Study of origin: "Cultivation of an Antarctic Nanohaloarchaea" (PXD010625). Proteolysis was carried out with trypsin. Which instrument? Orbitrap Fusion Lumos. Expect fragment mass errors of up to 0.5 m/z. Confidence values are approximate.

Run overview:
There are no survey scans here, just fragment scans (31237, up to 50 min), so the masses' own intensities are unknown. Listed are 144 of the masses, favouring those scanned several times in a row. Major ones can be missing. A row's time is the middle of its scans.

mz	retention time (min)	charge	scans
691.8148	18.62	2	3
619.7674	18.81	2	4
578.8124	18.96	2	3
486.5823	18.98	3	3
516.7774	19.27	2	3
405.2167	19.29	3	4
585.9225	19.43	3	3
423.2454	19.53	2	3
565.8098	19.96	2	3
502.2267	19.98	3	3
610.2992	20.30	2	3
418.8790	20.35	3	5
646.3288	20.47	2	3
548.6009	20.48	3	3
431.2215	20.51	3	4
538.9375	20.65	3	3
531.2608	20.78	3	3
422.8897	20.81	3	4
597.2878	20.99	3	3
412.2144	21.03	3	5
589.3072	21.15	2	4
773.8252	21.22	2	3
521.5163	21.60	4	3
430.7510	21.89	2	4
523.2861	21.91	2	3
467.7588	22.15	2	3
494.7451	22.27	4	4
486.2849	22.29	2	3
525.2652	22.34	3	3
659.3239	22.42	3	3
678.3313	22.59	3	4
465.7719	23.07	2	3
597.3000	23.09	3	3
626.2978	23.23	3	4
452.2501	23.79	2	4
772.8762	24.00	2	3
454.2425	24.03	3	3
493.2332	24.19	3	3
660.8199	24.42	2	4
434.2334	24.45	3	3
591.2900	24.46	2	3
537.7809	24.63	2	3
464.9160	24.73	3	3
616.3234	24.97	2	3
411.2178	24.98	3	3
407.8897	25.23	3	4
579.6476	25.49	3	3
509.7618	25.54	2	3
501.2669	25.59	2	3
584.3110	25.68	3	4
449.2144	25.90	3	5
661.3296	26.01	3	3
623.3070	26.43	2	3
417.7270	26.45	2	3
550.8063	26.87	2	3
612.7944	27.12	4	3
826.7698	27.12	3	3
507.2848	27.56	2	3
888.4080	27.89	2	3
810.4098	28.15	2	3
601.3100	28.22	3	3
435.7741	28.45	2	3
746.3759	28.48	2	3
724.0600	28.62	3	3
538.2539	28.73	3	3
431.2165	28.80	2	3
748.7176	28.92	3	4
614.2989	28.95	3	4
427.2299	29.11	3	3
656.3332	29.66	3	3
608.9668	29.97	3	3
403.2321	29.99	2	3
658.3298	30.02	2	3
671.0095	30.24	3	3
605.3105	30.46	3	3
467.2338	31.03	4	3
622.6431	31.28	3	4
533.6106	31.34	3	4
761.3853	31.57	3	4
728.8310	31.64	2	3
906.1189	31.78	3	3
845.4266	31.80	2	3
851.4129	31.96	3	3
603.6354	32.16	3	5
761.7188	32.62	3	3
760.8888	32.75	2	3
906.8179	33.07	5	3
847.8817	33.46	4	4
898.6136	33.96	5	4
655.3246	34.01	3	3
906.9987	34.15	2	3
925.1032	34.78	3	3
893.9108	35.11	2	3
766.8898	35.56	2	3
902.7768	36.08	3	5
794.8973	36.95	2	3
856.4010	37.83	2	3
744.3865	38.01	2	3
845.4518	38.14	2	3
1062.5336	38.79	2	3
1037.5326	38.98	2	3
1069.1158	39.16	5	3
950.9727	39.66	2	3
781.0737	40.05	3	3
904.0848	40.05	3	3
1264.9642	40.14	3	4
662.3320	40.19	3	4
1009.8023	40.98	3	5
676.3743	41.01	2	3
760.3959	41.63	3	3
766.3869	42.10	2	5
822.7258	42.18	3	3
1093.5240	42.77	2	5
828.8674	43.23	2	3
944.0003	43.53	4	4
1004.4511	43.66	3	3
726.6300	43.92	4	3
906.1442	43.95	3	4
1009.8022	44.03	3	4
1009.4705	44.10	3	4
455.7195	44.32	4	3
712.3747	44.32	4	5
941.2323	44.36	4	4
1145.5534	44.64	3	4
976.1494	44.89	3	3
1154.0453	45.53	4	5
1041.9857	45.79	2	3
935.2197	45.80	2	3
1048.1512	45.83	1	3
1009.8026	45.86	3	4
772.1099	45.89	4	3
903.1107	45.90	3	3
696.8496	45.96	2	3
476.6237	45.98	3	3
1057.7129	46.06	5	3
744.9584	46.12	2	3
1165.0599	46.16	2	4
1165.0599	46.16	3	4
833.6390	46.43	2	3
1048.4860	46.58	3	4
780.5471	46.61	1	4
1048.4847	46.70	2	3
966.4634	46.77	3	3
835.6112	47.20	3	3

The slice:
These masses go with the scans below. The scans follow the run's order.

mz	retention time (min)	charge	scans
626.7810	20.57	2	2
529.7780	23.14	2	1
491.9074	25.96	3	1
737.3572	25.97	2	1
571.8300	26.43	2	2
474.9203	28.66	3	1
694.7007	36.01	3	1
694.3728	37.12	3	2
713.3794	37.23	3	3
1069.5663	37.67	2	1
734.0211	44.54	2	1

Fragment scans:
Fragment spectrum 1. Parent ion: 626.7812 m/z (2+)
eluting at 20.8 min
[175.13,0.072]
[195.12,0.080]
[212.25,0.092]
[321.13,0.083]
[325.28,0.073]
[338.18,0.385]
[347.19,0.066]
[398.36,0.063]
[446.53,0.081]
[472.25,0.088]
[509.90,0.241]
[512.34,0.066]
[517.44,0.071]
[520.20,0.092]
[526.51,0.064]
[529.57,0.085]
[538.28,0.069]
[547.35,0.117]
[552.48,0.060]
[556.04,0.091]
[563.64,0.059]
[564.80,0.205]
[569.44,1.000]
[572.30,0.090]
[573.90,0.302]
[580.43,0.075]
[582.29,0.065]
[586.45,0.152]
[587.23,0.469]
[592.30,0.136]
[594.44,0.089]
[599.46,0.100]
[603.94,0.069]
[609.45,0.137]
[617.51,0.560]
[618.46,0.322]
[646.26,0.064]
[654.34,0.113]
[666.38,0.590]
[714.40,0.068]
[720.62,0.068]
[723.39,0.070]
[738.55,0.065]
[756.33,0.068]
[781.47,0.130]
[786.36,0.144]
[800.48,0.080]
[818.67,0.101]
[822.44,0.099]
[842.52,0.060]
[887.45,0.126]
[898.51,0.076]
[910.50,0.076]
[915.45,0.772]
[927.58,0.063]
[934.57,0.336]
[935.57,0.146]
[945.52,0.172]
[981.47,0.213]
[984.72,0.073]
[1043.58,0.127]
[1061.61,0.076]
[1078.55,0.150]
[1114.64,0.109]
Leading candidate: DRAEDAGAEYR (confidence 99%)
Labelled peaks: [(175.13, "y1"), (325.28, "b3-H2O"), (338.18, "y2"), (472.25, "b4"), (538.28, "y4"), (569.44, "y10++"), (587.23, "b5"), (617.51, "parent-H2O++"), (666.38, "y6"), (781.47, "y7"), (786.36, "b8"), (887.45, "a9"), (898.51, "b9-NH3"), (910.50, "y8"), (915.45, "b9"), (981.47, "y9"), (1078.55, "b10")]

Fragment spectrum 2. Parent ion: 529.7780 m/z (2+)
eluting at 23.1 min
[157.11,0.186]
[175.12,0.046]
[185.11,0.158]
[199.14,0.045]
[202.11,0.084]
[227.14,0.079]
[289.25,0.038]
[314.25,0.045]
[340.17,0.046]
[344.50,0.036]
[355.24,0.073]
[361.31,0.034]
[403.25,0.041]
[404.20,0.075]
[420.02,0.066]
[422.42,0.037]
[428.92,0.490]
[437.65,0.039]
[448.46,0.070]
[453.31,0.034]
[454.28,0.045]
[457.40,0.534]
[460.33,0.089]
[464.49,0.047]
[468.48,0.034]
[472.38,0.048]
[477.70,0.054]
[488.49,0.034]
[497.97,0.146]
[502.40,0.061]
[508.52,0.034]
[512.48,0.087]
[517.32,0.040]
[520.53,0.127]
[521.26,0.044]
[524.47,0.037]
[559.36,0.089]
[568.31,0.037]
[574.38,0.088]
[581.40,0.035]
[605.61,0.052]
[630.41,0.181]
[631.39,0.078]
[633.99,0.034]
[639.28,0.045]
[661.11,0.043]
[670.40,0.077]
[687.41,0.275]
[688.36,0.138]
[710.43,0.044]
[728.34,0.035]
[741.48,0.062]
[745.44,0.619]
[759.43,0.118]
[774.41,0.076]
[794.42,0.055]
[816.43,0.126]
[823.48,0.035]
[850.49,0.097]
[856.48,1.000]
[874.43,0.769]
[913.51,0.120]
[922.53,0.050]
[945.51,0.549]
Leading candidate: IAEGGGGLDAAK (confidence 99%)
Labelled peaks: [(157.11, "a2"), (185.11, "b2"), (289.25, "y3"), (314.25, "b3"), (404.20, "y4"), (428.92, "y10-H2O++"), (517.32, "y5"), (574.38, "y6"), (670.40, "y8-H2O"), (688.36, "y8"), (745.44, "y9"), (823.48, "b10-H2O"), (874.43, "y10"), (945.51, "y11")]

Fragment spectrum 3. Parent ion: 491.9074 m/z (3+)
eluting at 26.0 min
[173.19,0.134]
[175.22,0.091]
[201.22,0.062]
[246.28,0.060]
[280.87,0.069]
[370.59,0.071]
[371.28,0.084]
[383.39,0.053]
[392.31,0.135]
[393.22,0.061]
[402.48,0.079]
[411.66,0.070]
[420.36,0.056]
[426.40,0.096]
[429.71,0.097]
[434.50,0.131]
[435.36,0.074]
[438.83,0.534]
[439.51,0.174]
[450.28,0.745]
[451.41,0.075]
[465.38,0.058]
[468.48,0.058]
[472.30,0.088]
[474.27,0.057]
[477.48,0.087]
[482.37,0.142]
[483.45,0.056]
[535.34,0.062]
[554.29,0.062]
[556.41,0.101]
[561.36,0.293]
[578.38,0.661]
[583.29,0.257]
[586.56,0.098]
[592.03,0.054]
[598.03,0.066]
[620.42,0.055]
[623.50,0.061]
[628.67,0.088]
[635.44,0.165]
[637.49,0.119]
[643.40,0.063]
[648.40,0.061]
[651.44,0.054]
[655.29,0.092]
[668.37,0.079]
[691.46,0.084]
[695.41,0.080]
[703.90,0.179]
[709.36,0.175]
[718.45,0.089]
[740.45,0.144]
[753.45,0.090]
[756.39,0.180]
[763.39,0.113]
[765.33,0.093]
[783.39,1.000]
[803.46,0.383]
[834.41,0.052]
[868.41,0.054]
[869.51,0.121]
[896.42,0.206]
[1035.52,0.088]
Leading candidate: TVTHDNDLQGFAR (confidence 99%)
Labelled peaks: [(173.19, "a2"), (175.22, "y1"), (201.22, "b2"), (246.28, "y2"), (383.39, "b7-H2O++"), (392.31, "b7++"), (450.28, "y4"), (451.41, "y4 13C"), (554.29, "b5"), (561.36, "y5-NH3"), (578.38, "y5"), (637.49, "y11++"), (668.37, "b6"), (691.46, "y6"), (765.33, "b7-H2O"), (783.39, "b7"), (896.42, "b8"), (1035.52, "y9")]

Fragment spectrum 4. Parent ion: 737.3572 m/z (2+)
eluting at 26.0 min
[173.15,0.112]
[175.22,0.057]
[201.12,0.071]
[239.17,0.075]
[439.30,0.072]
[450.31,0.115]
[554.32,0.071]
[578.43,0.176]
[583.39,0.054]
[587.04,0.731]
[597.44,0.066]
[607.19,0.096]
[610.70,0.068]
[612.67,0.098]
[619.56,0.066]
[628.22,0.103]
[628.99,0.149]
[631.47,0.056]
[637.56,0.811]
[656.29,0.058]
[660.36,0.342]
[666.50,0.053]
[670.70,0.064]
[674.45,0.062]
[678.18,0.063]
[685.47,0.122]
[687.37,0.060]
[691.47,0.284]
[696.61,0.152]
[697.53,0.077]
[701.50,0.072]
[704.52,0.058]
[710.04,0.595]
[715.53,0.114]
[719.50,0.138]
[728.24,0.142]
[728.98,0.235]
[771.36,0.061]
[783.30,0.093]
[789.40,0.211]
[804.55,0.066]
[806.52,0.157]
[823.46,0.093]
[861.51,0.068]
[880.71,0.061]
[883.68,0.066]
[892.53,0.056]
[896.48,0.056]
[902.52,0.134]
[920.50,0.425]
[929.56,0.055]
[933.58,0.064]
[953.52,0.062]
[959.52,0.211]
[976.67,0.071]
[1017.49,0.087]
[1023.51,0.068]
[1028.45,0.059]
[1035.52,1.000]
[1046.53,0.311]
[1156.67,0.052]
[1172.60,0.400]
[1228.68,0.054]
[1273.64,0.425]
The same neutral mass as scan 3, at another charge and at about the same time. Recurring here: scan 3's b7, b8, y1, y4, y5, y6, y9 and y11++.
Leading candidate: TVTHDNDLQGFAR (confidence 99%)
Labelled peaks: [(173.15, "a2"), (175.22, "y1"), (201.12, "b2"), (439.30, "b4"), (450.31, "y4"), (554.32, "b5"), (578.43, "y5"), (587.04, "y10++"), (637.56, "y11++"), (674.45, "y6-NH3"), (691.47, "y6"), (728.24, "parent-H2O++"), (783.30, "b7"), (789.40, "y7-NH3"), (806.52, "y7"), (896.48, "b8"), (902.52, "y8-H2O"), (920.50, "y8"), (1017.49, "y9-H2O"), (1035.52, "y9"), (1172.60, "y10"), (1228.68, "b11"), (1273.64, "y11")]

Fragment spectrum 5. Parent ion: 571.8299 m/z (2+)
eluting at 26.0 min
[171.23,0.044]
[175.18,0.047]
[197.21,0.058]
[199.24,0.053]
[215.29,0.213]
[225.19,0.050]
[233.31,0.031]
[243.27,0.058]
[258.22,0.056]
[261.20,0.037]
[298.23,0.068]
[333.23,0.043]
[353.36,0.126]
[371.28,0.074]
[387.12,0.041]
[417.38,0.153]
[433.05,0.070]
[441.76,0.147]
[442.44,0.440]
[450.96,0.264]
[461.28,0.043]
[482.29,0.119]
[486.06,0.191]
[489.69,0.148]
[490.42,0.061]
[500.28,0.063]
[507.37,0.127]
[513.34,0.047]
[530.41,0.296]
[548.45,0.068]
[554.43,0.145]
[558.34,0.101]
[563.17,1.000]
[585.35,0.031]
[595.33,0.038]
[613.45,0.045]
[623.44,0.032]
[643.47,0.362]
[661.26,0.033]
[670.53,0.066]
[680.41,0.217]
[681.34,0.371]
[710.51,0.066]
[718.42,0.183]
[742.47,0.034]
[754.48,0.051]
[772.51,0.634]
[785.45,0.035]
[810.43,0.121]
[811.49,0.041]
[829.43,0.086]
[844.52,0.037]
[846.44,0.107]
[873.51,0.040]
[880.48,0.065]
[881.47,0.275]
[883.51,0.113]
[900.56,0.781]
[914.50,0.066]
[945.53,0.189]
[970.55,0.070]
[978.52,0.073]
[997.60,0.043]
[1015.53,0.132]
Leading candidate: EIQELINKR (confidence 99%)
Labelled peaks: [(175.18, "y1"), (215.29, "a2"), (225.19, "b2-H2O"), (243.27, "b2"), (353.36, "b3-H2O"), (371.28, "b3"), (417.38, "y3"), (441.76, "y7-H2O++"), (450.96, "y7++"), (482.29, "b4-H2O"), (500.28, "b4"), (507.37, "y8++"), (513.34, "y4-NH3"), (530.41, "y4"), (563.17, "parent-H2O++"), (585.35, "a5"), (595.33, "b5-H2O"), (613.45, "b5"), (643.47, "y5"), (754.48, "y6-H2O"), (772.51, "y6"), (883.51, "y7-NH3"), (900.56, "y7")]

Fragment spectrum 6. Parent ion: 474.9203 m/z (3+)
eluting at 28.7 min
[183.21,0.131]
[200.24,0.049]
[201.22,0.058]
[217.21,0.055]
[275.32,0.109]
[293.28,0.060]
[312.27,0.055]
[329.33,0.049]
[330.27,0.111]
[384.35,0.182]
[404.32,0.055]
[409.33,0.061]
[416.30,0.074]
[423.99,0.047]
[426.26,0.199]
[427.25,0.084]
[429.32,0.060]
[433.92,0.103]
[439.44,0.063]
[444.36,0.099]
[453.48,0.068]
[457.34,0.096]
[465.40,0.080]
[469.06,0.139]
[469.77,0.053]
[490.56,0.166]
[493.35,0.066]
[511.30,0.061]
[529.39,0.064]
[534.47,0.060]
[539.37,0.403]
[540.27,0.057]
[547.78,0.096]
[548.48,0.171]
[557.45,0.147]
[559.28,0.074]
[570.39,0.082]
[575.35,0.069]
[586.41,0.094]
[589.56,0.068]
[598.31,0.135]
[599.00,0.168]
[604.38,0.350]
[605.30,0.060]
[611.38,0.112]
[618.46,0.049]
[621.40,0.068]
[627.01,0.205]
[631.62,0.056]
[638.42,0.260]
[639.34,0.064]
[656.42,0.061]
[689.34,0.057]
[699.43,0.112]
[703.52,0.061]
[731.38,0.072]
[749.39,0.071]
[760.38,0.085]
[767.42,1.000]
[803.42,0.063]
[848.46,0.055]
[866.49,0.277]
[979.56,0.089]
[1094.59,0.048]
Leading candidate: QVTDLVYEAEKK (confidence 99%)
Labelled peaks: [(200.24, "a2"), (275.32, "y2"), (312.27, "b3-NH3"), (384.35, "y6++"), (404.32, "y3"), (416.30, "a4"), (426.26, "b4-H2O"), (433.92, "y7++"), (444.36, "b4"), (457.34, "y4-H2O"), (469.06, "parent-H2O+++"), (490.56, "y8++"), (539.37, "b5-H2O"), (547.78, "y9++"), (557.45, "b5"), (586.41, "y5-H2O"), (598.31, "y10++"), (604.38, "y5"), (605.30, "y5 13C"), (638.42, "b6-H2O"), (639.34, "b6-H2O 13C"), (656.42, "b6"), (749.39, "y6-H2O"), (767.42, "y6"), (848.46, "y7-H2O"), (866.49, "y7"), (979.56, "y8"), (1094.59, "y9")]

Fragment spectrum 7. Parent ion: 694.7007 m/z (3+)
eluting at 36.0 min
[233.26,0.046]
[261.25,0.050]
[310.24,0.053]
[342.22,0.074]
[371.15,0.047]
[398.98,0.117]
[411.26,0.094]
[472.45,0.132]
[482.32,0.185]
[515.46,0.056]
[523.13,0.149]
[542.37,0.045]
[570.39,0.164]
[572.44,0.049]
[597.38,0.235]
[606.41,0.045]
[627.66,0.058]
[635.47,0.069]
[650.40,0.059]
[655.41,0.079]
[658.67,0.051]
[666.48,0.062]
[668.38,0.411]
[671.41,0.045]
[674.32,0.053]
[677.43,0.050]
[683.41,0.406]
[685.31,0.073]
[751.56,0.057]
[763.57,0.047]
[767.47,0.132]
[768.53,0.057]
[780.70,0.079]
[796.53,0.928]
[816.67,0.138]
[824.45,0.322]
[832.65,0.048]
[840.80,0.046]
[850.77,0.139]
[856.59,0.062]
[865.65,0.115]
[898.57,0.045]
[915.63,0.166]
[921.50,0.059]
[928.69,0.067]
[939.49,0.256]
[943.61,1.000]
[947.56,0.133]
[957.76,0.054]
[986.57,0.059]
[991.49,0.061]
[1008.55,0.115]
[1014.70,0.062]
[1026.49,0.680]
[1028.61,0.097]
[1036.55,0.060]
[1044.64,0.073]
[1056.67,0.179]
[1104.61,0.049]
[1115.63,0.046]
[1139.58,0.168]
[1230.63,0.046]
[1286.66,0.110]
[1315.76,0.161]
Leading candidate: RVDQALLFISDGVAN[Deamidated]ATYK (confidence 99%)
Labelled peaks: [(310.24, "y2"), (342.22, "b6++"), (371.15, "b3"), (398.98, "b7++"), (411.26, "y3"), (472.45, "b8++"), (482.32, "y4"), (542.37, "a5"), (570.39, "b5"), (572.44, "b10++"), (597.38, "y5"), (650.40, "y6-H2O"), (655.41, "a6"), (666.48, "b6-NH3"), (668.38, "y6"), (683.41, "b6"), (767.47, "y7"), (796.53, "b7"), (824.45, "y8"), (856.59, "y16++"), (915.63, "a8"), (921.50, "y9-H2O"), (939.49, "y9"), (943.61, "b8"), (1008.55, "y10-H2O"), (1026.49, "y10"), (1056.67, "b9"), (1139.58, "y11"), (1286.66, "y12"), (1315.76, "b12")]

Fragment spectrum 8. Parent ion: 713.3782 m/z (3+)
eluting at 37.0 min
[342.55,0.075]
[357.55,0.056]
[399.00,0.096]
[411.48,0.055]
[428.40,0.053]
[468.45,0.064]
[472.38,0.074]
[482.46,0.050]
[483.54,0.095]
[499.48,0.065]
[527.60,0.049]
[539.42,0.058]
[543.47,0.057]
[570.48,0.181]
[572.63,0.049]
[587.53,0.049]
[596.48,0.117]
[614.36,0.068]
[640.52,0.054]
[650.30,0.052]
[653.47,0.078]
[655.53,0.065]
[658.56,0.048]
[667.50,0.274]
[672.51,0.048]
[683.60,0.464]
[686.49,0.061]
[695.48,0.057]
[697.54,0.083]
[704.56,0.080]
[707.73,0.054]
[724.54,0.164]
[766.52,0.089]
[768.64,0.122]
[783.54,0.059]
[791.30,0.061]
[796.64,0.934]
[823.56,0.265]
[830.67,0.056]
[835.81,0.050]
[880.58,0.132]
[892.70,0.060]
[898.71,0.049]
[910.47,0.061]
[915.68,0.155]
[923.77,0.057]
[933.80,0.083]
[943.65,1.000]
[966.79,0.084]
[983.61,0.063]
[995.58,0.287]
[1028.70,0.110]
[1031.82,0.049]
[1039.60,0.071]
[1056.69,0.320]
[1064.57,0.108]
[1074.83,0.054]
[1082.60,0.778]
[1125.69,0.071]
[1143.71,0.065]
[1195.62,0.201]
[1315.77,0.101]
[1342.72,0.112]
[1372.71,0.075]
Against scan 7, this peptide measures about 56.03 Da heavier. Shared peaks include that scan's b7, b7++, b8, b8++, b9, b10++, y3 and y4. Shifted by that mass: scan 7's y7 to 823.56 (y8 here), y9 to 995.58, y10 to 1082.60, y11 to 1195.62, y12 to 1342.72.
Leading candidate: RVDQALLFISD[Carbamidomethyl]GVANATYK (confidence 65%); or another sequence or form (confidence 35%)
Labelled peaks: [(399.00, "b7++"), (411.48, "y3"), (472.38, "b8++"), (482.46, "y4"), (499.48, "b4"), (570.48, "b5"), (572.63, "b10++"), (596.48, "y5"), (655.53, "a6"), (658.56, "b11++"), (667.50, "y6"), (683.60, "b6"), (766.52, "y7"), (768.64, "a7"), (796.64, "b7"), (823.56, "y8"), (943.65, "b8"), (995.58, "y9"), (1028.70, "a9"), (1056.69, "b9"), (1064.57, "y10-H2O"), (1082.60, "y10"), (1143.71, "b10"), (1195.62, "y11"), (1315.77, "b11"), (1342.72, "y12"), (1372.71, "b12")]

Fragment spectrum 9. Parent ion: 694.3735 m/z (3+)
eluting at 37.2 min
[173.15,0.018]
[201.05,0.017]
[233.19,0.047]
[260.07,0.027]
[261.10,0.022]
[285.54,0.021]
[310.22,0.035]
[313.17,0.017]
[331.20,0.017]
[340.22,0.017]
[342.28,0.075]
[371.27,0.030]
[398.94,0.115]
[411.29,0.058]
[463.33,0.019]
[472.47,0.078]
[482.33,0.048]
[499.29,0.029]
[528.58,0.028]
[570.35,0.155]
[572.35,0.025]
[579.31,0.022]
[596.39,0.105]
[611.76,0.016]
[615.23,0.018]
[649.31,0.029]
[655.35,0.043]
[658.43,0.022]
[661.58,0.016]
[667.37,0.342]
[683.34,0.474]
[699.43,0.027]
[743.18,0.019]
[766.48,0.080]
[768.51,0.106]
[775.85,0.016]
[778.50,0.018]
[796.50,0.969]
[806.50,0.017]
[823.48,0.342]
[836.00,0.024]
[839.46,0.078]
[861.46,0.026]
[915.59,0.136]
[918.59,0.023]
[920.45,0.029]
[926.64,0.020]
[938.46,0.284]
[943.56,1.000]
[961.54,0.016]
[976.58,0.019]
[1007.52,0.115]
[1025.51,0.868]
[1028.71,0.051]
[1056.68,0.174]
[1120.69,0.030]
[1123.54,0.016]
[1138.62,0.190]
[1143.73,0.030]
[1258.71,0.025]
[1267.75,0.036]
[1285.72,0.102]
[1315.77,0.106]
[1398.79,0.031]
Compared with scan 7, this peptide measures about 0.98 Da lighter. Shared peaks include scan 7's b8, b8++, b9, b10++, b12, y2, y3 and y4.
Leading candidate: RVDQALLFISDGVANATYK (confidence 99%)
Labelled peaks: [(310.22, "y2"), (342.28, "b6++"), (371.27, "b3"), (398.94, "b7++"), (411.29, "y3"), (472.47, "b8++"), (482.33, "y4"), (499.29, "b4"), (570.35, "b5"), (572.35, "b10++"), (579.31, "y5-NH3"), (596.39, "y5"), (658.43, "b12++"), (667.37, "y6"), (683.34, "b6"), (766.48, "y7"), (768.51, "a7"), (796.50, "b7"), (823.48, "y8"), (836.00, "b16++"), (915.59, "a8"), (920.45, "y9-H2O"), (938.46, "y9"), (943.56, "b8"), (1007.52, "y10-H2O"), (1025.51, "y10"), (1056.68, "b9"), (1120.69, "y11-H2O"), (1138.62, "y11"), (1143.73, "b10"), (1258.71, "b11"), (1267.75, "y12-H2O"), (1285.72, "y12"), (1315.77, "b12"), (1398.79, "y13")]

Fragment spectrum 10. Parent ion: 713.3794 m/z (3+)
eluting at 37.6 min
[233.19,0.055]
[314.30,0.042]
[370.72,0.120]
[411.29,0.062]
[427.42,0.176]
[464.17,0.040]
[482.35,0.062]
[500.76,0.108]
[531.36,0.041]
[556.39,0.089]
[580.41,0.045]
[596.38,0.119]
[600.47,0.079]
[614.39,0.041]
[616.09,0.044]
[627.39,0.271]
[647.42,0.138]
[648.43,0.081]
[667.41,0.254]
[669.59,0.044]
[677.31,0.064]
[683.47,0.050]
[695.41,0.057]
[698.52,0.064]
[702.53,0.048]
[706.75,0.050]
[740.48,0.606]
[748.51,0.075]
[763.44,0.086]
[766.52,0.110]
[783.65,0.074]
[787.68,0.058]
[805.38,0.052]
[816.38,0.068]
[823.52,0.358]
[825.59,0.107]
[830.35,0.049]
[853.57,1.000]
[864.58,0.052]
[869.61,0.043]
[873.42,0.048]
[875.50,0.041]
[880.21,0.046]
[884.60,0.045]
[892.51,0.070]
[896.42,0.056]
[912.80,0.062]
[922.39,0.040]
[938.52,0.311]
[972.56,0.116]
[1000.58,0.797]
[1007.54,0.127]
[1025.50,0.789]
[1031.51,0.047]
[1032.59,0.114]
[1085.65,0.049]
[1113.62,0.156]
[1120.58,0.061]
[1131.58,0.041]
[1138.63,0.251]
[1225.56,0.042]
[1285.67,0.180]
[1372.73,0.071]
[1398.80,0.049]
Against scan 9, this peptide measures about 57.02 Da heavier. The peaks in common include scan 9's y6, y7, y8, y9, y10, y11, y12 and y13. Moved by the same mass, divided by the ion's charge: scan 9's b4 to 556.39, b5 to 627.39, b6 to 740.48, b6++ to 370.72, b7 to 853.57.
Leading candidate: [Carbamidomethyl]-RVDQALLFISDGVANATYK (confidence 50%); or RVD[Carbamidomethyl]QALLFISDGVANATYK (confidence 20%); or another sequence or form (confidence 30%)
Labelled peaks (best match): [(314.30, "b5++"), (370.72, "b6++"), (427.42, "b7++"), (482.35, "y4"), (500.76, "b8++"), (556.39, "b4"), (596.38, "y5"), (627.39, "b5"), (667.41, "y6"), (740.48, "b6"), (748.51, "y7-H2O"), (766.52, "y7"), (823.52, "y8"), (825.59, "a7"), (853.57, "b7"), (864.58, "b16++"), (938.52, "y9"), (972.56, "a8"), (1000.58, "b8"), (1007.54, "y10-H2O"), (1025.50, "y10"), (1113.62, "b9"), (1120.58, "y11-H2O"), (1138.63, "y11"), (1285.67, "y12"), (1372.73, "b12"), (1398.80, "y13")]

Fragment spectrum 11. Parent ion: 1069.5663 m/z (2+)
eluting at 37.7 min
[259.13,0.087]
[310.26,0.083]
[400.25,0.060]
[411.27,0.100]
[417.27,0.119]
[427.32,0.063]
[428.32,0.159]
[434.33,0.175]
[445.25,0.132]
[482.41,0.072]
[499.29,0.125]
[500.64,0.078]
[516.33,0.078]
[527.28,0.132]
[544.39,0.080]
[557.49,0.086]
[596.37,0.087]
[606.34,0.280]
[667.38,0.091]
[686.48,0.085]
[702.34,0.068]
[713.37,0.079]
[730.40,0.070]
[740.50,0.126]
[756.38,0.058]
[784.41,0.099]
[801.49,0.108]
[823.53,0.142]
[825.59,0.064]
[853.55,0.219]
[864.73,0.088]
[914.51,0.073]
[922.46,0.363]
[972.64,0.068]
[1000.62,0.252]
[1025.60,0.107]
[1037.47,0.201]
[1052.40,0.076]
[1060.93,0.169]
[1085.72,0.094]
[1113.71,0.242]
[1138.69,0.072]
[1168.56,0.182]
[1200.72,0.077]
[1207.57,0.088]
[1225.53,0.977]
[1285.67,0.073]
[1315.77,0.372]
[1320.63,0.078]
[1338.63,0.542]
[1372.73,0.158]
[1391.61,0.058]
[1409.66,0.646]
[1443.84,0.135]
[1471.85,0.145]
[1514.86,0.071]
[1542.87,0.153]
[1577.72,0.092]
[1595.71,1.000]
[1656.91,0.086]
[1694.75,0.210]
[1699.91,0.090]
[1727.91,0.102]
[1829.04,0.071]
Leading candidate: RVD[Carbamidomethyl]QALLFISDGVANATYK (confidence 45%); or [Carbamidomethyl]-RVDQALLFISDGVANATYK (confidence 20%); or another sequence or form (confidence 35%)
Labelled peaks (best match): [(310.26, "y2"), (400.25, "a3"), (411.27, "y3 or b3-NH3"), (428.32, "b3"), (482.41, "y4"), (557.49, "b9++"), (596.37, "y5"), (667.38, "y6"), (740.50, "b6"), (756.38, "y14++"), (823.53, "y8"), (825.59, "a7"), (853.55, "b7"), (864.73, "b16++"), (972.64, "a8"), (1000.62, "b8"), (1025.60, "y10"), (1060.93, "parent-H2O++"), (1085.72, "a9"), (1113.71, "b9"), (1138.69, "y11"), (1200.72, "b10"), (1285.67, "y12"), (1315.77, "b11"), (1372.73, "b12"), (1443.84, "a13"), (1471.85, "b13"), (1514.86, "a14"), (1542.87, "b14"), (1656.91, "b15"), (1727.91, "b16"), (1829.04, "b17")]

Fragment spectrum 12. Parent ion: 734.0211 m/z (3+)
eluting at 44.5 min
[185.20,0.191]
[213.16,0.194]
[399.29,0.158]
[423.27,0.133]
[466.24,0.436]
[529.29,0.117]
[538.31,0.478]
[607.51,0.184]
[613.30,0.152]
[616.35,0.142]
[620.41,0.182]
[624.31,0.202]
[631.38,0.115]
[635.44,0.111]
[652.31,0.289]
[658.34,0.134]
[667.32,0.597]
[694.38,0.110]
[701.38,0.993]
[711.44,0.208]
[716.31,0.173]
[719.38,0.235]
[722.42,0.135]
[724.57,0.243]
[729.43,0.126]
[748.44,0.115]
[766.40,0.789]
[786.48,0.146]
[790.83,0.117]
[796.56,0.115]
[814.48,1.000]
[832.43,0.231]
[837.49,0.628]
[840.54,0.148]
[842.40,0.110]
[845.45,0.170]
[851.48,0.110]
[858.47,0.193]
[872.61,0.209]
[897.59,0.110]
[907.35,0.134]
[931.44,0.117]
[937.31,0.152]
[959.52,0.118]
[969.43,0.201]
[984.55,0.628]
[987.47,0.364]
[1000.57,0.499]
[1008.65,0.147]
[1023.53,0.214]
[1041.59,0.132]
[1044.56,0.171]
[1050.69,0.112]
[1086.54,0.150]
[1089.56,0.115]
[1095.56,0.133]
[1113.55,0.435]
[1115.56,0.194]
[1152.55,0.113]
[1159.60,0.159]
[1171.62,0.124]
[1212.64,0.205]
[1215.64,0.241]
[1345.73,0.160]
Leading candidate: ITANETVEEVEFAVEDFTR via the M+1 peak (confidence 99%)
Labelled peaks: [(423.27, "y3"), (529.29, "b5"), (538.31, "y4"), (613.30, "b6-NH3"), (667.32, "y5"), (701.38, "a7"), (711.44, "b7-H2O"), (729.43, "b7"), (748.44, "y6-H2O"), (766.40, "y6"), (837.49, "y7"), (840.54, "b8-H2O"), (858.47, "b8"), (984.55, "y8"), (987.47, "b9"), (1086.54, "b10"), (1095.56, "y9-H2O"), (1113.55, "y9"), (1212.64, "y10"), (1215.64, "b11")]

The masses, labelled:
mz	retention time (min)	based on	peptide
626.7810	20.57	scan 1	DRAEDAGAEYR
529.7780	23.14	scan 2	IAEGGGGLDAAK
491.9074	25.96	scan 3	TVTHDNDLQGFAR
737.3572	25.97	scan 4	TVTHDNDLQGFAR
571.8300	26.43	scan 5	EIQELINKR
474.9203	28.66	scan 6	QVTDLVYEAEKK
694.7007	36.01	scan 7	RVDQALLFISDGVAN[Deamidated]ATYK
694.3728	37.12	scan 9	RVDQALLFISDGVANATYK
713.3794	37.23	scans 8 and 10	RVDQALLFISD[Carbamidomethyl]GVANATYK (uncertain)
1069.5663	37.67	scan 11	RVD[Carbamidomethyl]QALLFISDGVANATYK (only a guess)
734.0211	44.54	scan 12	ITANETVEEVEFAVEDFTR via the M+1 peak